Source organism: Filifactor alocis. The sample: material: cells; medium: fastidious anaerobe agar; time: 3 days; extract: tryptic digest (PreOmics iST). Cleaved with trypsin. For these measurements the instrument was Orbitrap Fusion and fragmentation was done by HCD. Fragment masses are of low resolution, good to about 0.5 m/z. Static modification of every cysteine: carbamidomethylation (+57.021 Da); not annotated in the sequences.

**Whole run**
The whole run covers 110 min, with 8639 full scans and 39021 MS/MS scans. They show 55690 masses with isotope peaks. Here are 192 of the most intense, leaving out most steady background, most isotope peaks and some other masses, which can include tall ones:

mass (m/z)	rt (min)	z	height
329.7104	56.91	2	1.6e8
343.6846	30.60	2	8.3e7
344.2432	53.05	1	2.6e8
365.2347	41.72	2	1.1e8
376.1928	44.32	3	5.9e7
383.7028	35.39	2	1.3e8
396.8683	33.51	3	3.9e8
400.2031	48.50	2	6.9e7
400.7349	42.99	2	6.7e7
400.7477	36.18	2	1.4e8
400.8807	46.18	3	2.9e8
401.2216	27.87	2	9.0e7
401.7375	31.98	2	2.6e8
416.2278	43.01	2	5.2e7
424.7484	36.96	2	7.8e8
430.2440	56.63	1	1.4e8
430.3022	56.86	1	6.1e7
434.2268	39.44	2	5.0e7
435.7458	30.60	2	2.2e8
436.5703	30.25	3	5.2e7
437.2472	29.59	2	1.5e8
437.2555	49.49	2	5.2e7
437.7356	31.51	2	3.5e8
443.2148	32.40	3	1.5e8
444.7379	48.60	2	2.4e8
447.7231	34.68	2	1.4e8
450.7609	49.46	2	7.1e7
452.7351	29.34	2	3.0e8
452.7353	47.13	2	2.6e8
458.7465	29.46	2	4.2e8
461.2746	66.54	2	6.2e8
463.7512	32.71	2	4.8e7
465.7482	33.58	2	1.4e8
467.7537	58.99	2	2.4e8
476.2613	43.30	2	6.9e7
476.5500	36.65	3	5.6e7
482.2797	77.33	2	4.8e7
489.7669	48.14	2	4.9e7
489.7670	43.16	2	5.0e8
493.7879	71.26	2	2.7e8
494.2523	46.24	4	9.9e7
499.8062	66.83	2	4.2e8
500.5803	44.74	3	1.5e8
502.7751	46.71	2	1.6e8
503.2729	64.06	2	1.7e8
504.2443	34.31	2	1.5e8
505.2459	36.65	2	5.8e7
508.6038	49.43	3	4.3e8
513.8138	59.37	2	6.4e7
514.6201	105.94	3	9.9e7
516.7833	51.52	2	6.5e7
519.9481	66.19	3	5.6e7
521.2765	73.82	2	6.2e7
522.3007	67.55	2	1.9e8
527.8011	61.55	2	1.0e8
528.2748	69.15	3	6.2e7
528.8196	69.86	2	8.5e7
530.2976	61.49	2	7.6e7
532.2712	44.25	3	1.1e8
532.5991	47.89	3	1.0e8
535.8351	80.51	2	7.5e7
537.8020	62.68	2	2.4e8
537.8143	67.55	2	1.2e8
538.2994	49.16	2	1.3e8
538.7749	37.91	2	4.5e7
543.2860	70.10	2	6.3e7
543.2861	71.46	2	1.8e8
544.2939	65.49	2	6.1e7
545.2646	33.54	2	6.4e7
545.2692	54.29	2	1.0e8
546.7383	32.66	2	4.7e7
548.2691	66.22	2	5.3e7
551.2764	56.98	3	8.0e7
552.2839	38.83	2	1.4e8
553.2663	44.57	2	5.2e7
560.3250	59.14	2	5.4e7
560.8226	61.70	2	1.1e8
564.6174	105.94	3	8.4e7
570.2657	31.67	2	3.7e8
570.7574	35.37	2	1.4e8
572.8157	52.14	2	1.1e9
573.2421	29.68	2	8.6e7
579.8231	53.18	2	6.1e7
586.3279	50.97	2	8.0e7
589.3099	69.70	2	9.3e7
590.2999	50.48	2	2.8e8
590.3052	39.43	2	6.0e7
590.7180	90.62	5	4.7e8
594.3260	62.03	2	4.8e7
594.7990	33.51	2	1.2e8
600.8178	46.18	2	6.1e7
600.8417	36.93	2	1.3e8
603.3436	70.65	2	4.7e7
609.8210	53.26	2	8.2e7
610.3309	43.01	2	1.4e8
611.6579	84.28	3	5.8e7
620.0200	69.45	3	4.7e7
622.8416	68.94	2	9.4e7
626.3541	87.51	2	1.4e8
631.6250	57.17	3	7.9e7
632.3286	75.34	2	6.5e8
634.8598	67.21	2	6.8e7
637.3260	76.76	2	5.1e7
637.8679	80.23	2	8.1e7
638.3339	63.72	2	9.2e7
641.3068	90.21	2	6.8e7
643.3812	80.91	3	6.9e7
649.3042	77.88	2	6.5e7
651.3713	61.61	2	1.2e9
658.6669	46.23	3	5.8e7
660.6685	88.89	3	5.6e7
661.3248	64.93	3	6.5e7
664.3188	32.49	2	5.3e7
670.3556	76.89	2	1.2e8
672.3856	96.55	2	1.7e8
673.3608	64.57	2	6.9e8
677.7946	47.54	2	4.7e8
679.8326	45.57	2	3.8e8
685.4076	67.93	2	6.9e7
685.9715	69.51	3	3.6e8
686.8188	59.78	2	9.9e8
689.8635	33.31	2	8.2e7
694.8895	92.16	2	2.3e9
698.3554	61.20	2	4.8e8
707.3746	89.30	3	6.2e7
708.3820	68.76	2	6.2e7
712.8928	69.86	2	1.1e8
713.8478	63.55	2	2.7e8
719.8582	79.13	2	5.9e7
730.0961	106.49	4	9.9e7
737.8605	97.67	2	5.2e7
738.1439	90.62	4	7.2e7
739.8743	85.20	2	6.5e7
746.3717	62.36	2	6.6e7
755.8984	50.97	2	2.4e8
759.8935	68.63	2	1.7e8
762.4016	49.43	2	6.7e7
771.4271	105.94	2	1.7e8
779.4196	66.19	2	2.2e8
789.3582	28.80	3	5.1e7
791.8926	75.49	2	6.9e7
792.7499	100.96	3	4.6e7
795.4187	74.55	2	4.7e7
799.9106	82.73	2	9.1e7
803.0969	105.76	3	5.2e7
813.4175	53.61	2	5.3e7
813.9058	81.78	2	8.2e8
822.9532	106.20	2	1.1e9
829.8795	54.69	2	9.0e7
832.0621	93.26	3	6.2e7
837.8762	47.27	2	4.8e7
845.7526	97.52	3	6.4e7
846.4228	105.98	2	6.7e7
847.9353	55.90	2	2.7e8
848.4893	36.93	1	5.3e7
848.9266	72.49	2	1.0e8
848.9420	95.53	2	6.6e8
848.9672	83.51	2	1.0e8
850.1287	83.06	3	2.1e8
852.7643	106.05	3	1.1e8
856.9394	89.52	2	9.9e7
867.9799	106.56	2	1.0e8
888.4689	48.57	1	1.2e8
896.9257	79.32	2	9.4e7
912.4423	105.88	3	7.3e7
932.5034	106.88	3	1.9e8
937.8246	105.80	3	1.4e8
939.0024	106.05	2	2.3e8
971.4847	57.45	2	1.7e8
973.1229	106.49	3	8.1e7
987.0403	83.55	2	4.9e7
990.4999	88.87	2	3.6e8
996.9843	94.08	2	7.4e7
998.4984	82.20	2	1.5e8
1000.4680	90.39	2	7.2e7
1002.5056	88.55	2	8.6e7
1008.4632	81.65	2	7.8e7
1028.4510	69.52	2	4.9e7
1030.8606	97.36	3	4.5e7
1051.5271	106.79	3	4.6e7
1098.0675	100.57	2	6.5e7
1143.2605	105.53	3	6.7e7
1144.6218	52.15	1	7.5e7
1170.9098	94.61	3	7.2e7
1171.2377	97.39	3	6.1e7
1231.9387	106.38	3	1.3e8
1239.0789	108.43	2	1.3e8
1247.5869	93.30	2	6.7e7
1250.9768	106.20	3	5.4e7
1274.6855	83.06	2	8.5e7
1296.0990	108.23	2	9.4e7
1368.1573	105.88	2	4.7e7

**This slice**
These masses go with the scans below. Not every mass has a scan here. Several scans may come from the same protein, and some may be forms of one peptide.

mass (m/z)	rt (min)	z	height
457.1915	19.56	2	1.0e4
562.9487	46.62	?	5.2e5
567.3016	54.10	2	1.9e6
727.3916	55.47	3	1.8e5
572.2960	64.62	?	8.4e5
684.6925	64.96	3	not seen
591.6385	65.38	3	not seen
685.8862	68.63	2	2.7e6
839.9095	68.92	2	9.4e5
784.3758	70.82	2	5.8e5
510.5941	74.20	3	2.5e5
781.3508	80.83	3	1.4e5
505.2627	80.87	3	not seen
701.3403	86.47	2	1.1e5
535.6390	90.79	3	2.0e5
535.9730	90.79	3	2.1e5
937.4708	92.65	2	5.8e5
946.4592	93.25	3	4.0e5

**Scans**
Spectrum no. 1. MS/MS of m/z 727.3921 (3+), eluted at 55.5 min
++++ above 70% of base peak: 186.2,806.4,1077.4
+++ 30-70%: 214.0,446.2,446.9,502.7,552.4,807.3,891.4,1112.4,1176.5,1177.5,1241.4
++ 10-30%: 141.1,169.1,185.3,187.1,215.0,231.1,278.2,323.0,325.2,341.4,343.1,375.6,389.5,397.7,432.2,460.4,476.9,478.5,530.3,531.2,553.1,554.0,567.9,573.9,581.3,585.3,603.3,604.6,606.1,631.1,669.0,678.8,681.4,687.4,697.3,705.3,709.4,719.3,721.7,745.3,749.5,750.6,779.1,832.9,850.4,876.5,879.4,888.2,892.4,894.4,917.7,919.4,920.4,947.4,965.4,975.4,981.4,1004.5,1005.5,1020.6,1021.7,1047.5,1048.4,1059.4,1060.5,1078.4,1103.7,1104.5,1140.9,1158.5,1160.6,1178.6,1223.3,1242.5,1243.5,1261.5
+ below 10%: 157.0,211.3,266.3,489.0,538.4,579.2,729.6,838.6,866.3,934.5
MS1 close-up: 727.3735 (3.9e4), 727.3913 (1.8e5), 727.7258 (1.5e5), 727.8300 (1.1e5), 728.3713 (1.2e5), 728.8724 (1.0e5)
Fragment assignments: 606.1 [y5], 719.3 [y6 +I], 806.4 [y7 +S], 919.4 [y8 +I], 1020.6 [y9 +T], 1077.4 [y10 +G], 1176.5 [y11 +V], 266.3 [b2 +KH], 681.4 [b6], 341.4 [b6++], 891.4 [b8 +PL], 446.2 [b8++], 1004.5 [b9 +L], 502.7 [b9++], 1103.7 [b10 +V], 552.4 [b10++], 1160.6 [b11 +G], 1261.5 [b12 +T], 807.3 [y7 iso1], 892.4 [b8 iso1], 920.4 [y8 iso1], 1021.7 [y9 iso1], 1078.4 [y10 iso1], 1104.5 [b10 iso1]
Best hit: KHETGQPLLVGTISIENSEK (prob. 99%)

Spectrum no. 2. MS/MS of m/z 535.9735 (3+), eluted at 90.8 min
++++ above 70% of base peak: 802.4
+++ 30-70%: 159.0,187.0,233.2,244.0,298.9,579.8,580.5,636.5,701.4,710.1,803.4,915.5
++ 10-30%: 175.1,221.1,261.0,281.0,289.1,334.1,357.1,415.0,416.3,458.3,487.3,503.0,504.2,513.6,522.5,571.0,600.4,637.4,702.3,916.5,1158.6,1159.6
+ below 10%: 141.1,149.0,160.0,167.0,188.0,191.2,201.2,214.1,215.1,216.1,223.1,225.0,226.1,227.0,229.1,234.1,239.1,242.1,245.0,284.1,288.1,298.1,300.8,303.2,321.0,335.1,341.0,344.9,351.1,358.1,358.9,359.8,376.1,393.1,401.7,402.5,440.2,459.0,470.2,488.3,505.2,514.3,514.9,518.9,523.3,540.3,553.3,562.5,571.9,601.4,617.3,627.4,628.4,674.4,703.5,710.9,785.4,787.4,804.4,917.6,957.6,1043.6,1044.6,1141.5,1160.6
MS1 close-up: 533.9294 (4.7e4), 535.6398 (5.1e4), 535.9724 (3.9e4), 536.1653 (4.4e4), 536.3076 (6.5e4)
Fragment assignments: 175.1 [y1 +R], 303.2 [y2 +K], 416.3 [y3 +L], 487.3 [y4 +A], 244.0 [y4++], 600.4 [y5 +L], 701.4 [y6 +T], 802.4 [y7 +T], 401.7 [y7++], 915.5 [y8 +I], 458.3 [y8++], 1043.6 [y9 +Q], 522.5 [y9++], 1158.6 [y10 +D], 579.8 [y10++], 636.5 [y11++ +I], 710.1 [y12++ +F], 187.0 [b2 +DA], 334.1 [b3 +F], 503.0 [b9++], 571.0 [y10-H2O++], 159.0 [a2], 488.3 [y4 iso1], 601.4 [y5 iso1], 702.3 [y6 iso1], 803.4 [y7 iso1], 916.5 [y8 iso1], 1044.6 [y9 iso1], 1159.6 [y10 iso1]
Best hit: DAFIDQITTLALKR at M+1 (prob. 99%)

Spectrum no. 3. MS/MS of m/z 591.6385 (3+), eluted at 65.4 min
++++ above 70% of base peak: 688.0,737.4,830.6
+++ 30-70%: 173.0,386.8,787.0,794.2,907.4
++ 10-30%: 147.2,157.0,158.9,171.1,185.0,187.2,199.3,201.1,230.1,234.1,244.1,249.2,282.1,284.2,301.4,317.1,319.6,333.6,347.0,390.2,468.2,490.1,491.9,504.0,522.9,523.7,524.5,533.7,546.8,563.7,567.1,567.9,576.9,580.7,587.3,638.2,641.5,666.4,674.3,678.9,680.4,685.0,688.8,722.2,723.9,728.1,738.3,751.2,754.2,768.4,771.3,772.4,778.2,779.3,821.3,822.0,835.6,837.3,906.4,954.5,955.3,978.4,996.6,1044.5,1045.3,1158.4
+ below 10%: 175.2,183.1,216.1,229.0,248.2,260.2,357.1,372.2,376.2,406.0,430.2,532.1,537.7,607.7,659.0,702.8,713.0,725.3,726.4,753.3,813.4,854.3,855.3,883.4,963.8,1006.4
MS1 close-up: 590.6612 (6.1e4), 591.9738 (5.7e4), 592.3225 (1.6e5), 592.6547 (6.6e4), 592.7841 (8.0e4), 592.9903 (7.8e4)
Fragment assignments: 147.2 [y1 +K], 234.1 [y2 +S], 468.2 [y4 +AY], 680.4 [y6 +PD], 794.2 [y7 +N], 907.4 [y8 +L], 1044.5 [y9 +H], 522.9 [y9++], 386.8 [y10+++ +I], 607.7 [y11++ +G], 688.0 [y12++ +C], 737.4 [y13++ +V], 787.0 [y14++ +V], 830.6 [y15++ +S], 201.1 [b2 +LS], 183.1 [b2-H2O], 282.1 [b3-H2O], 173.0 [a2], 1045.3 [y9 iso1]
Best hit: LSVVCGIHLNPDAYSK (prob. 99%)

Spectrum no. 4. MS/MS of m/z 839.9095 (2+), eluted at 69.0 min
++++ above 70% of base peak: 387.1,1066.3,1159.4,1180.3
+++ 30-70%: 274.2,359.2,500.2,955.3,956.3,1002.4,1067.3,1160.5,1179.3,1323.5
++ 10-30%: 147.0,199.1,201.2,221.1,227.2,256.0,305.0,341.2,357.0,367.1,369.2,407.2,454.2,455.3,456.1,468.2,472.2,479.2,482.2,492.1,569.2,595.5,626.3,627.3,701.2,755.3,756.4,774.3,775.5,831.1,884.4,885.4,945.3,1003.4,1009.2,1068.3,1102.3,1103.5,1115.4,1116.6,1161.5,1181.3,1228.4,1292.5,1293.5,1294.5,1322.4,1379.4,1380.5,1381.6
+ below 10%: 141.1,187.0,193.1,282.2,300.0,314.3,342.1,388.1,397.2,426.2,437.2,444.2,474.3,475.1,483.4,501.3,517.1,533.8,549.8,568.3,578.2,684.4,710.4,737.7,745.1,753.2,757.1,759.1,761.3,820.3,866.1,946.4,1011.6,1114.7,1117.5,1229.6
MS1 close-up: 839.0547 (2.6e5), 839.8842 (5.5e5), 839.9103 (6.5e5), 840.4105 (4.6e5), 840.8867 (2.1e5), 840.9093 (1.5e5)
Fragment assignments: 147.0 [y1 +K], 479.2 [y4 +M(ox)AN], 626.3 [y5 +F], 1009.2 [y9], 1066.3 [y10 +G], 533.8 [y10++], 1179.3 [y11 +L], 1292.5 [y12 +I], 274.2 [b3 +GTD], 387.1 [b4 +I], 500.2 [b5 +I], 314.3 [y3-H2O], 820.3 [y7-H2O], 141.1 [b2-H2O], 256.0 [b3-H2O], 369.2 [b4-H2O], 482.2 [b5-H2O], 359.2 [a4], 472.2 [a5], 831.1 [precursor-H2O++], 388.1 [b4 iso1], 501.3 [b5 iso1], 1067.3 [y10 iso1]
Best hit: GTDIILGGNPDFM(ox)ANK (prob. 99%)

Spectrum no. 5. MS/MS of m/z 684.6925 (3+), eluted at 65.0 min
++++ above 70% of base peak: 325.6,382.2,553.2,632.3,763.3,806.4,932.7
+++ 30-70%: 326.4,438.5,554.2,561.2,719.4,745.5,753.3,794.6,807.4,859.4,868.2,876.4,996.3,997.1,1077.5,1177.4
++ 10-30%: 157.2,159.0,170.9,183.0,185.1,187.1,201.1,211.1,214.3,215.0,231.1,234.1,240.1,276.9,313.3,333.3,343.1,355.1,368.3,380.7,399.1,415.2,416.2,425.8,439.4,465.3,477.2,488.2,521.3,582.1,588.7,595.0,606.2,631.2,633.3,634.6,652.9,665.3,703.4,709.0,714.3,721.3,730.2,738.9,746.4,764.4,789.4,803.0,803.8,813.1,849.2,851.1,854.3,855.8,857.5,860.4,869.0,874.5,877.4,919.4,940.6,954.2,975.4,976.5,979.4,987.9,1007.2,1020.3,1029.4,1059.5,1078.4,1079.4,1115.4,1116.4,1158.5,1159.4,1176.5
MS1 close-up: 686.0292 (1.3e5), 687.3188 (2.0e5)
Against scan 1, the neutral mass is about 128.10 Da lighter. Recurring here: that scan's y5, y6, y7, y8, y10 and y11. Moved by the same mass, divided by the ion's charge: scan 1's b6 to 553.2 (b5 here), b8 to 763.3 (b7 here), b8++ to 382.2 (b7++ here), b9 to 876.4 (b8 here), b10++ to 488.2 (b9++ here).
Fragment assignments: 477.2 [y4], 606.2 [y5 +E], 719.4 [y6 +I], 806.4 [y7 +S], 919.4 [y8 +I], 1077.5 [y10 +GT], 1176.5 [y11 +V], 588.7 [y11++], 553.2 [b5], 325.6 [b6++ +P], 763.3 [b7 +L], 382.2 [b7++], 876.4 [b8 +L], 488.2 [b9++ +V], 789.4 [y7-NH3], 859.4 [b8-NH3], 554.2 [b5 iso1], 764.4 [b7 iso1], 807.4 [y7 iso1], 860.4 [b8-NH3 iso1], 877.4 [b8 iso1], 1078.4 [y10 iso1]
Best hit: HETGQPLLVGTISIENSEK (prob. 99%)

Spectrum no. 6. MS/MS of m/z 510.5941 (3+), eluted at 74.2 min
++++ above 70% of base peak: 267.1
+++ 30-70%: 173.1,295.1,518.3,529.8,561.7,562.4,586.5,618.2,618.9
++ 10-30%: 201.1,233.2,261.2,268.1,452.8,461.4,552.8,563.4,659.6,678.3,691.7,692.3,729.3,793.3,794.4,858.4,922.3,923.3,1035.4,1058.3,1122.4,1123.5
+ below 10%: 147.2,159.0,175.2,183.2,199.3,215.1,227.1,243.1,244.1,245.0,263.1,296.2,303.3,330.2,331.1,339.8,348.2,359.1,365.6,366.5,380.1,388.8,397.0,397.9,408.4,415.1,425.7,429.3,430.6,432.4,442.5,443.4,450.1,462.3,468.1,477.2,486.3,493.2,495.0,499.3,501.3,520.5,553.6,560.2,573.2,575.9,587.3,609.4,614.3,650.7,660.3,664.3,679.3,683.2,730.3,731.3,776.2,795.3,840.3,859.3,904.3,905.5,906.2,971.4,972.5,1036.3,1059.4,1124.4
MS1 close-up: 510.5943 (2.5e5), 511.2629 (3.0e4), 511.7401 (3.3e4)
Fragment assignments: 147.2 [y1 +K], 303.3 [y2 +R], 450.1 [y3 +M(ox)], 678.3 [y5 +DL], 793.3 [y6 +D], 922.3 [y7 +E], 1035.4 [y8 +L], 518.3 [y8++], 1122.4 [y9 +S], 561.7 [y9++], 618.2 [y10++ +I], 691.7 [y11++ +F], 295.1 [b2 +FF], 452.8 [y7-H2O++], 552.8 [y9-H2O++], 477.2 [b4-H2O], 267.1 [a2], 380.1 [a3], 461.4 [y7++ or y11+++], 679.3 [y5 iso1], 923.3 [y7 iso1], 1036.3 [y8 iso1], 1123.5 [y9 iso1]
Best hit: FFISLEDDLM(ox)RK (prob. 99%)

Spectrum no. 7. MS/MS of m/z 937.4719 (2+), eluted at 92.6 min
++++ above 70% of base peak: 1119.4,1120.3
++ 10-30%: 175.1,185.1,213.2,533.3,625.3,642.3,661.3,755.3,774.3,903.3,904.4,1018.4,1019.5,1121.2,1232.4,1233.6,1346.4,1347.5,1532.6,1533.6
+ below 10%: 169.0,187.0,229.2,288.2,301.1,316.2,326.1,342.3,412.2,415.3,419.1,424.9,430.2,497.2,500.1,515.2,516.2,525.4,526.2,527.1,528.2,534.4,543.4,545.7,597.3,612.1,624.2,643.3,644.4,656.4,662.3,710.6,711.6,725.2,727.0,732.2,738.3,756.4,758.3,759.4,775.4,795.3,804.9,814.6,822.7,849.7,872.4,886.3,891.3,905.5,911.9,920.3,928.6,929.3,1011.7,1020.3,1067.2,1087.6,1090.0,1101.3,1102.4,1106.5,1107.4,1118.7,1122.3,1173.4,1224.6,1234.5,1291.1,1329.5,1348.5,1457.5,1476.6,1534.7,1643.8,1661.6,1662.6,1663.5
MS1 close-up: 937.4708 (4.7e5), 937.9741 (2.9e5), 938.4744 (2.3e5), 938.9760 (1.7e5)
Fragment assignments: 175.1 [y1 +R], 288.2 [y2 +I], 419.1 [y3 +M], 533.3 [y4 +N], 661.3 [y5 +Q], 774.3 [y6 +I], 903.3 [y7 +E], 1018.4 [y8 +D], 1119.4 [y9 +T], 1232.4 [y10 +I], 1346.4 [y11 +N], 1532.6 [y13 +GE], 1661.6 [y14 +E], 213.2 [b2 +VL], 342.3 [b3 +E], 528.2 [b5 +GE], 642.3 [b6 +N], 755.3 [b7 +I], 515.2 [y4-H2O], 886.3 [y7-NH3], 1102.4 [y9-NH3], 1329.5 [y11-NH3], 1643.8 [y14-H2O], 624.2 [b6-H2O], 625.3 [b6-NH3], 185.1 [a2], 500.1 [a5], 929.3 [precursor-NH3++], 534.4 [y4 iso1], 662.3 [y5 iso1], 775.4 [y6 iso1], 904.4 [y7 iso1], 1019.5 [y8 iso1], 1120.3 [y9 iso1], 1347.5 [y11 iso1], 1533.6 [y13 iso1], 1662.6 [y14 iso1]
Best hit: VLEGENITDEIQNMIR (prob. 99%)

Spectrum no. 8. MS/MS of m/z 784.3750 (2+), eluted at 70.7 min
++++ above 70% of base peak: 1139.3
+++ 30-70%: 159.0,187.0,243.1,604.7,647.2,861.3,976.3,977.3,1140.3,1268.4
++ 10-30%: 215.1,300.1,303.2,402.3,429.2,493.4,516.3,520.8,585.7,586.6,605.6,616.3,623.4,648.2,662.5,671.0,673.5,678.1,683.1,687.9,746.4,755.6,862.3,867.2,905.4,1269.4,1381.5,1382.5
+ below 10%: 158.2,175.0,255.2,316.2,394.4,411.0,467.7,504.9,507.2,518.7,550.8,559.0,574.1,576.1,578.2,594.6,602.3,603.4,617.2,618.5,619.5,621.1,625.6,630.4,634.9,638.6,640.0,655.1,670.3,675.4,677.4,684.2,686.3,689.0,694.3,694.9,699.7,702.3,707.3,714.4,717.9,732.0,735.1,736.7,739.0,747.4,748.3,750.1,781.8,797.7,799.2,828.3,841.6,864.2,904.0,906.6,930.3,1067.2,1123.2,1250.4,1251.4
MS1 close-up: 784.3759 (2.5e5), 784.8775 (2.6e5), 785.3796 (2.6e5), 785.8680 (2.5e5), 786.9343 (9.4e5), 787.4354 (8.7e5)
Fragment assignments: 175.0 [y1 +R], 303.2 [y2 +Q], 402.3 [y3 +V], 516.3 [y4 +N], 647.2 [y5 +M], 746.4 [y6 +V], 861.3 [y7 +D], 976.3 [y8 +D], 1139.3 [y9 +Y], 1268.4 [y10 +E], 634.9 [y10++], 1381.5 [y11 +L], 187.0 [b2 +SV], 300.1 [b3 +L], 429.2 [b4 +E], 707.3 [b6 +YD], 1250.4 [y10-H2O], 1251.4 [y10-NH3], 159.0 [a2], 648.2 [y5 iso1], 747.4 [y6 iso1], 862.3 [y7 iso1], 977.3 [y8 iso1], 1140.3 [y9 iso1], 1269.4 [y10 iso1], 1382.5 [y11 iso1]
Best hit: SVLEYDDVMNVQR (prob. 99%)

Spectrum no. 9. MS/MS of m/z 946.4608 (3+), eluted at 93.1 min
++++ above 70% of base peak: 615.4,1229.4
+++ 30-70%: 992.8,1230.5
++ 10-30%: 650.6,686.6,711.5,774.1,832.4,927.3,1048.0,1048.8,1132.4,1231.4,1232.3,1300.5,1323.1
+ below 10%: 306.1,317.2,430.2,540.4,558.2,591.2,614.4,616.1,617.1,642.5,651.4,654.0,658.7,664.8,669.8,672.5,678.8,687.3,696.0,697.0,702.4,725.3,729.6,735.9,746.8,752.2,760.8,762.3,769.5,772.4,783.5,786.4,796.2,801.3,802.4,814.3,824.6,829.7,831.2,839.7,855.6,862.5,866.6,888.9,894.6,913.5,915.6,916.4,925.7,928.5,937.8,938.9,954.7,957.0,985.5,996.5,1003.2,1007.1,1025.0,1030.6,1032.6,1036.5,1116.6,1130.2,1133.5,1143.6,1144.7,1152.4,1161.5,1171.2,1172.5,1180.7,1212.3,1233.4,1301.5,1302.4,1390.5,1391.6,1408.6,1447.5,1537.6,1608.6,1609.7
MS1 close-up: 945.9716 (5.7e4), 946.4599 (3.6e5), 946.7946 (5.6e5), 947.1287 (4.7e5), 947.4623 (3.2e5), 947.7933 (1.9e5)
Fragment assignments: 317.2 [y3 +AAR], 430.2 [y4 +L], 801.3 [y7 +EEL], 1132.4 [y10 +SED], 1229.4 [y11 +P], 615.4 [y11++], 1300.5 [y12 +A], 650.6 [y12++], 1447.5 [y13 +F], 814.3 [b7], 927.3 [b8 +I], 1161.5 [b10 +SF], 1390.5 [b13 +ATG], 696.0 [b13++], 1537.6 [b14 +F], 769.5 [b14++], 1608.6 [b15 +A], 686.6 [b13-H2O++], 1323.1 [b25-H2O++], 306.1 [a3], 928.5 [b8 iso1], 1133.5 [y10 iso1], 1230.5 [y11 iso1], 1301.5 [y12 iso1], 1391.6 [b13 iso1], 1609.7 [b15 iso1]
Best hit: LGYEDHVISFATGFAPSEDEELLAAR (prob. 99%)

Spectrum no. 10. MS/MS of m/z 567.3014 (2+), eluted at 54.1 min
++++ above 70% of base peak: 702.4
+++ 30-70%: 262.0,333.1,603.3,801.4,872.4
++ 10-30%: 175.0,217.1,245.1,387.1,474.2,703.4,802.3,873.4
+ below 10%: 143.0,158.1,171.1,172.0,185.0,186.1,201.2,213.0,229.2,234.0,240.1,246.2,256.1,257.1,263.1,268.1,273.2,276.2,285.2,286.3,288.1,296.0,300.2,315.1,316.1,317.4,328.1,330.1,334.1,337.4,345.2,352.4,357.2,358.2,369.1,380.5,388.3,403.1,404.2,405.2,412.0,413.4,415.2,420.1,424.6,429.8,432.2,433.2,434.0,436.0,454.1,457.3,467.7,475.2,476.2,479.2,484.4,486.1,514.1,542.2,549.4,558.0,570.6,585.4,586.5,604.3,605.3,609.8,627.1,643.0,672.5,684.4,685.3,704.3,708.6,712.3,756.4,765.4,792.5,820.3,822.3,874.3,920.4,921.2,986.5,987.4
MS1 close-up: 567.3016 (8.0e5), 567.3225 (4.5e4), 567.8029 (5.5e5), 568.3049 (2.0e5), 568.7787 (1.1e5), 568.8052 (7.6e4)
Fragment assignments: 175.0 [y1 +R], 345.2 [y3 +VA], 474.2 [y4 +E], 603.3 [y5 +E], 702.4 [y6 +V], 801.4 [y7 +V], 872.4 [y8 +A], 986.5 [y9 +N], 262.0 [b2 +FN], 333.1 [b3 +A], 432.2 [b4 +V], 158.1 [y1-NH3], 328.1 [y3-NH3], 457.3 [y4-NH3], 245.1 [b2-NH3], 315.1 [b3-H2O], 415.2 [b4-NH3], 234.0 [a2], 404.2 [a4], 433.2 [b4 iso1], 475.2 [y4 iso1], 604.3 [y5 iso1], 703.4 [y6 iso1], 802.3 [y7 iso1], 873.4 [y8 iso1], 987.4 [y9 iso1]
Best hit: FNAVVEEVAR (prob. 99%)

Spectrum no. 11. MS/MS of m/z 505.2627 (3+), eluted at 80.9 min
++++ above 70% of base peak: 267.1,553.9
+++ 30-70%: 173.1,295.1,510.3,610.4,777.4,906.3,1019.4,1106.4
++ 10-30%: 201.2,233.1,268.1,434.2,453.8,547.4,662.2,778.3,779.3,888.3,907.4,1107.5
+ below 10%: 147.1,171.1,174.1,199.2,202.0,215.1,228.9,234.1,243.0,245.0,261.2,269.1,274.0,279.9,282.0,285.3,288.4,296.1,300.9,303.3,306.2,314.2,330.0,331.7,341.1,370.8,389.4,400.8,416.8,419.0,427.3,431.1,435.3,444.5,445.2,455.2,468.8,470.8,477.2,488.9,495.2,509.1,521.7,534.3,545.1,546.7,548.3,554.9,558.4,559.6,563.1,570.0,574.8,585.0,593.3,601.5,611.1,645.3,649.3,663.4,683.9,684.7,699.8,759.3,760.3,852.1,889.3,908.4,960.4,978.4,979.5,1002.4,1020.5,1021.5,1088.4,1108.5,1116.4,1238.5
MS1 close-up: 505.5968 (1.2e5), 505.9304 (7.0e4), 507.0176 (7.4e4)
Compared with scan 6, the neutral mass is about 15.99 Da lighter. The peaks in common include scan 6's b2 and y1. Shifted by that mass: scan 6's y3 to 434.2, y5 to 662.2, y6 to 777.4, y7 to 906.3, y8 to 1019.4.
Fragment assignments: 147.1 [y1 +K], 434.2 [y3 +MR], 547.4 [y4 +L], 662.2 [y5 +D], 777.4 [y6 +D], 906.3 [y7 +E], 453.8 [y7++], 1019.4 [y8 +L], 510.3 [y8++], 1106.4 [y9 +S], 553.9 [y9++], 610.4 [y10++ +I], 683.9 [y11++ +F], 295.1 [b2 +FF], 495.2 [b4 +IS], 645.3 [y5-NH3], 888.3 [y7-H2O], 267.1 [a2], 445.2 [y7-NH3++ or y7-H2O++], 435.3 [y3 iso1], 548.3 [y4 iso1], 663.4 [y5 iso1], 778.3 [y6 iso1], 907.4 [y7 iso1], 1020.5 [y8 iso1], 1107.5 [y9 iso1]
Best hit: FFISLEDDLMRK (prob. 99%)

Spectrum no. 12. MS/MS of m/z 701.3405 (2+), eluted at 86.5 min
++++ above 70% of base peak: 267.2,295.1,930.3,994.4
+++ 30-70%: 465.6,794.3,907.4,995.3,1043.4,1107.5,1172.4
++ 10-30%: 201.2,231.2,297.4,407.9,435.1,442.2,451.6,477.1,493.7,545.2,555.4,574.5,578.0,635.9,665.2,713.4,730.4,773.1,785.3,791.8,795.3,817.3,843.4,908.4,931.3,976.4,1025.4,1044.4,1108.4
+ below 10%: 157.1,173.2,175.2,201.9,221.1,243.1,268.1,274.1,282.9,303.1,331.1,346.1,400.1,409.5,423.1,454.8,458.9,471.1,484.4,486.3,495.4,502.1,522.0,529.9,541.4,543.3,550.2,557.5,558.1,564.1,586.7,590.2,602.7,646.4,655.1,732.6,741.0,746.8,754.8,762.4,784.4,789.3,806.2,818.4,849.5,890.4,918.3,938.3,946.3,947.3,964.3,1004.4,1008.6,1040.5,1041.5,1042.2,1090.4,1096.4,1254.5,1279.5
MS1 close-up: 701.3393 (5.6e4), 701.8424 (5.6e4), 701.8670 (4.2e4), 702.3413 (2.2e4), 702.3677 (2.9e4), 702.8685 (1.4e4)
Against scan 6, this peptide measures about 128.09 Da lighter. Shared peaks include that scan's b2. Shifted by that mass: that scan's y2 to 175.2 (y1 here), y5 to 550.2 (y4 here), y6 to 665.2 (y5 here), y7 to 794.3 (y6 here), y8 to 907.4 (y7 here).
Fragment assignments: 175.2 [y1 +R], 435.1 [y3 +LM(ox)], 550.2 [y4 +D], 665.2 [y5 +D], 794.3 [y6 +E], 907.4 [y7 +L], 994.4 [y8 +S], 1107.5 [y9 +I], 1254.5 [y10 +F], 295.1 [b2 +FF], 495.4 [b4 +IS], 157.1 [y1-H2O], 890.4 [y7-NH3], 976.4 [y8-H2O], 1090.4 [y9-NH3], 477.1 [b4-H2O], 590.2 [b5-H2O], 267.2 [a2], 795.3 [y6 iso1], 908.4 [y7 iso1], 995.3 [y8 iso1], 1108.4 [y9 iso1]
Best hit: FFISLEDDLM(ox)R (prob. 99%)

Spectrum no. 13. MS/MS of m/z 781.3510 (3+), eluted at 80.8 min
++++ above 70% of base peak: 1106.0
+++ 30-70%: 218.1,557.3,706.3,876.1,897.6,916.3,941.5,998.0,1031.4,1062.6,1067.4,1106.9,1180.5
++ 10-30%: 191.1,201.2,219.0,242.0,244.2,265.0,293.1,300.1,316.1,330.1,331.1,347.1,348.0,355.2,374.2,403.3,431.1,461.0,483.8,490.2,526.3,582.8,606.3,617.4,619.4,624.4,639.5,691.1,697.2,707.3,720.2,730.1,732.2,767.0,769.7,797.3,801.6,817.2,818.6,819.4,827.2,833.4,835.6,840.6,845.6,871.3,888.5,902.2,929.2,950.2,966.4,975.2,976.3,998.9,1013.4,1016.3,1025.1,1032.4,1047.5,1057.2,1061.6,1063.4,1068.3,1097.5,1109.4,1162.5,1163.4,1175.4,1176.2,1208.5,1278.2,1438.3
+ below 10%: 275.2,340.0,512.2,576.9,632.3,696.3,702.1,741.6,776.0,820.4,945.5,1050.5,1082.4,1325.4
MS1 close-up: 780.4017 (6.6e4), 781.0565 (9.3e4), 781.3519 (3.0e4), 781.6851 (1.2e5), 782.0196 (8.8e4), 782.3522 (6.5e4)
Fragment assignments: 218.1 [y2 +AK], 347.1 [y3 +E], 557.3 [y5 +PI], 916.3 [y8 +DDE], 1031.4 [y9 +D], 1162.5 [y10 +M], 818.6 [y14++], 876.1 [y15++ +D], 941.5 [y16++ +M], 998.0 [y17++ +L], 1062.6 [y18++ +E], 1106.0 [y19++ +S], 348.0 [b3 +MSE], 1067.4 [b9], 1180.5 [b10 +I], 1013.4 [y9-H2O], 191.1 [a2], 330.1 [y3-NH3 or b3-H2O], 1032.4 [y9 iso1], 1068.3 [b9 iso1], 1163.4 [y10 iso1]
Best hit: MSELMDRFGIMDDDEPIEAK (prob. 99%)

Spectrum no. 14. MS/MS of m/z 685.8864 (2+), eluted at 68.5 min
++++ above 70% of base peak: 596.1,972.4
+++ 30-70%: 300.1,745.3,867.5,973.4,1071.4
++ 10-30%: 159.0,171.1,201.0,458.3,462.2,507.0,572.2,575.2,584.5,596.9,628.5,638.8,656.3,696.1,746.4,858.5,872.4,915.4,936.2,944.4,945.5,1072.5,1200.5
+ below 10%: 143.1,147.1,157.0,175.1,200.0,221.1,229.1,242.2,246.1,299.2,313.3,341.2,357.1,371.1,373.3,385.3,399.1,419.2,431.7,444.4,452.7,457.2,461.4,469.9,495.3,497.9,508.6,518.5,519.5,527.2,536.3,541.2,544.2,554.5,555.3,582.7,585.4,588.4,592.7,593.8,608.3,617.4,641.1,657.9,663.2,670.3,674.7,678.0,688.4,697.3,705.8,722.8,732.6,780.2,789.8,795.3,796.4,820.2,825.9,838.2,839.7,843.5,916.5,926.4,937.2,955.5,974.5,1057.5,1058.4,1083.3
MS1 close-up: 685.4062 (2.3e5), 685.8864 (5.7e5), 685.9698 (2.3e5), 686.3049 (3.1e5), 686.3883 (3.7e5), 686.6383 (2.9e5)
Fragment assignments: 175.1 [y1 +R], 462.2 [y4 +GTE], 575.2 [y5 +I], 688.4 [y6 +I], 745.3 [y7 +G], 858.5 [y8 +L], 915.4 [y9 +G], 458.3 [y9++], 972.4 [y10 +G], 1071.4 [y11 +V], 1200.5 [y12 +E], 171.1 [b2 +VA], 300.1 [b3 +E], 399.1 [b4 +V], 157.0 [y1-H2O], 670.3 [y6-H2O], 955.5 [y10-NH3], 495.3 [b6-H2O], 608.3 [b7-H2O], 143.1 [a2], 371.1 [a4], 746.4 [y7 iso1], 916.5 [y9 iso1], 973.4 [y10 iso1], 1072.5 [y11 iso1]
Best hit: VAEVGGLGIIGTER (prob. 99%)

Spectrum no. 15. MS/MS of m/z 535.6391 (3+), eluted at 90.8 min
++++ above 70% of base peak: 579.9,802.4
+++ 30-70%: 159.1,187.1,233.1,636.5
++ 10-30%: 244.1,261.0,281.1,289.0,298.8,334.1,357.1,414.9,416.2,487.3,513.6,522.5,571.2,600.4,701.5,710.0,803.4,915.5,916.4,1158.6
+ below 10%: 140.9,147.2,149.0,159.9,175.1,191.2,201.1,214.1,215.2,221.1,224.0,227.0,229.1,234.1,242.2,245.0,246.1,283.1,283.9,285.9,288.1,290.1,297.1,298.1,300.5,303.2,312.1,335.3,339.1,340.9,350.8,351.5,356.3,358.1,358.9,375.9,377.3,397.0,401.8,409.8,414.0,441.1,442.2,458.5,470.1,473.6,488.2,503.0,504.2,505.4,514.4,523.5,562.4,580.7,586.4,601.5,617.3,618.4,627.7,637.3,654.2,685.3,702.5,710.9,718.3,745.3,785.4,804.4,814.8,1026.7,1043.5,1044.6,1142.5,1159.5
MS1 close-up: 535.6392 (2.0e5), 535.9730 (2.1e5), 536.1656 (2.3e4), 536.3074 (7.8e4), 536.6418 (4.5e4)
Fragment assignments: 175.1 [y1 +R], 303.2 [y2 +K], 416.2 [y3 +L], 487.3 [y4 +A], 244.1 [y4++], 600.4 [y5 +L], 701.5 [y6 +T], 802.4 [y7 +T], 401.8 [y7++], 915.5 [y8 +I], 458.5 [y8++], 1043.5 [y9 +Q], 522.5 [y9++], 1158.6 [y10 +D], 579.9 [y10++], 636.5 [y11++ +I], 710.0 [y12++ +F], 187.1 [b2 +DA], 334.1 [b3 +F], 503.0 [b9++], 159.1 [a2], 488.2 [y4 iso1], 601.5 [y5 iso1], 702.5 [y6 iso1], 916.4 [y8 iso1], 1159.5 [y10 iso1]
Best hit: DAFIDQITTLALKR (prob. 99%)

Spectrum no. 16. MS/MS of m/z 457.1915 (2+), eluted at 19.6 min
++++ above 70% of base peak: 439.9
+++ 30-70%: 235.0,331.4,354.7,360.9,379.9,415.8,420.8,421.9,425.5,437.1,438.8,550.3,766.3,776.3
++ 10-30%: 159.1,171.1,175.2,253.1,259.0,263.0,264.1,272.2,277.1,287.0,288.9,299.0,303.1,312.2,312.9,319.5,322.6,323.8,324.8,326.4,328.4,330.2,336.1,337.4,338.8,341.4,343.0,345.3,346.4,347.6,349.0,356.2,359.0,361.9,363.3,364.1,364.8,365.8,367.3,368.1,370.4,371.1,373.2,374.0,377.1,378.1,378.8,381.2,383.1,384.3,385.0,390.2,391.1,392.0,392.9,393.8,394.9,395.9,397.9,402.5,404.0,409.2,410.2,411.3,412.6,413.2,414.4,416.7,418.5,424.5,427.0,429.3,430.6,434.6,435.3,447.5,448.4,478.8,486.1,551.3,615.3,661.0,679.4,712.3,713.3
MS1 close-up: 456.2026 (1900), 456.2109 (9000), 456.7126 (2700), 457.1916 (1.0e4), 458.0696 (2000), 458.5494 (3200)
Fragment assignments: 175.2 [y1 +R], 437.1 [y3 +M(ox)D], 550.3 [y4 +L], 679.4 [y5 +E], 766.3 [y6 +S], 235.0 [b2 +M(ox)S], 364.1 [b3 +E], 336.1 [a3], 551.3 [y4 iso1]
Best hit: M(ox)SELM(ox)DR (prob. 60%)

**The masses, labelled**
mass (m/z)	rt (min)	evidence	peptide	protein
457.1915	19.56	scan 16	M(ox)SELM(ox)DR (uncertain)	secA, if the peptide is right
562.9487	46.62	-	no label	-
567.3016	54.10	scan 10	FNAVVEEVAR	secA
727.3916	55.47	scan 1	KHETGQPLLVGTISIENSEK	secA
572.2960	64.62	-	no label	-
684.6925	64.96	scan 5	HETGQPLLVGTISIENSEK	secA
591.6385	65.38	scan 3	LSVVCGIHLNPDAYSK	secA
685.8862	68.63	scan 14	VAEVGGLGIIGTER	secA
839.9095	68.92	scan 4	GTDIILGGNPDFM(ox)ANK	secA
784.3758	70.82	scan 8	SVLEYDDVMNVQR	secA
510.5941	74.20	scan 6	FFISLEDDLM(ox)RK	secA
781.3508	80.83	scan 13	MSELMDRFGIMDDDEPIEAK	secA
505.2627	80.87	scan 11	FFISLEDDLMRK	secA
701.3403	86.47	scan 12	FFISLEDDLM(ox)R	secA
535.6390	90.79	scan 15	DAFIDQITTLALKR	secA
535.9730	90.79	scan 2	DAFIDQITTLALKR at M+1	secA
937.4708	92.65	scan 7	VLEGENITDEIQNMIR	secA
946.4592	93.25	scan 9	LGYEDHVISFATGFAPSEDEELLAAR	secA

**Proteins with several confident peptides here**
- Scans 1, 2, 3, 4, 5, 6, 7, 8, 9, 10, 11, 12, 13, 14 and 15: 13 peptides of Protein translocase subunit SecA (secA, E8RK69). These scans cover residues 412-441, 487-502, 507-532, 553-566, 591-602, 608-627, 650-662, 672-687, 716-731 and 737-750 of its 914 residues. Scan 16 may belong here too.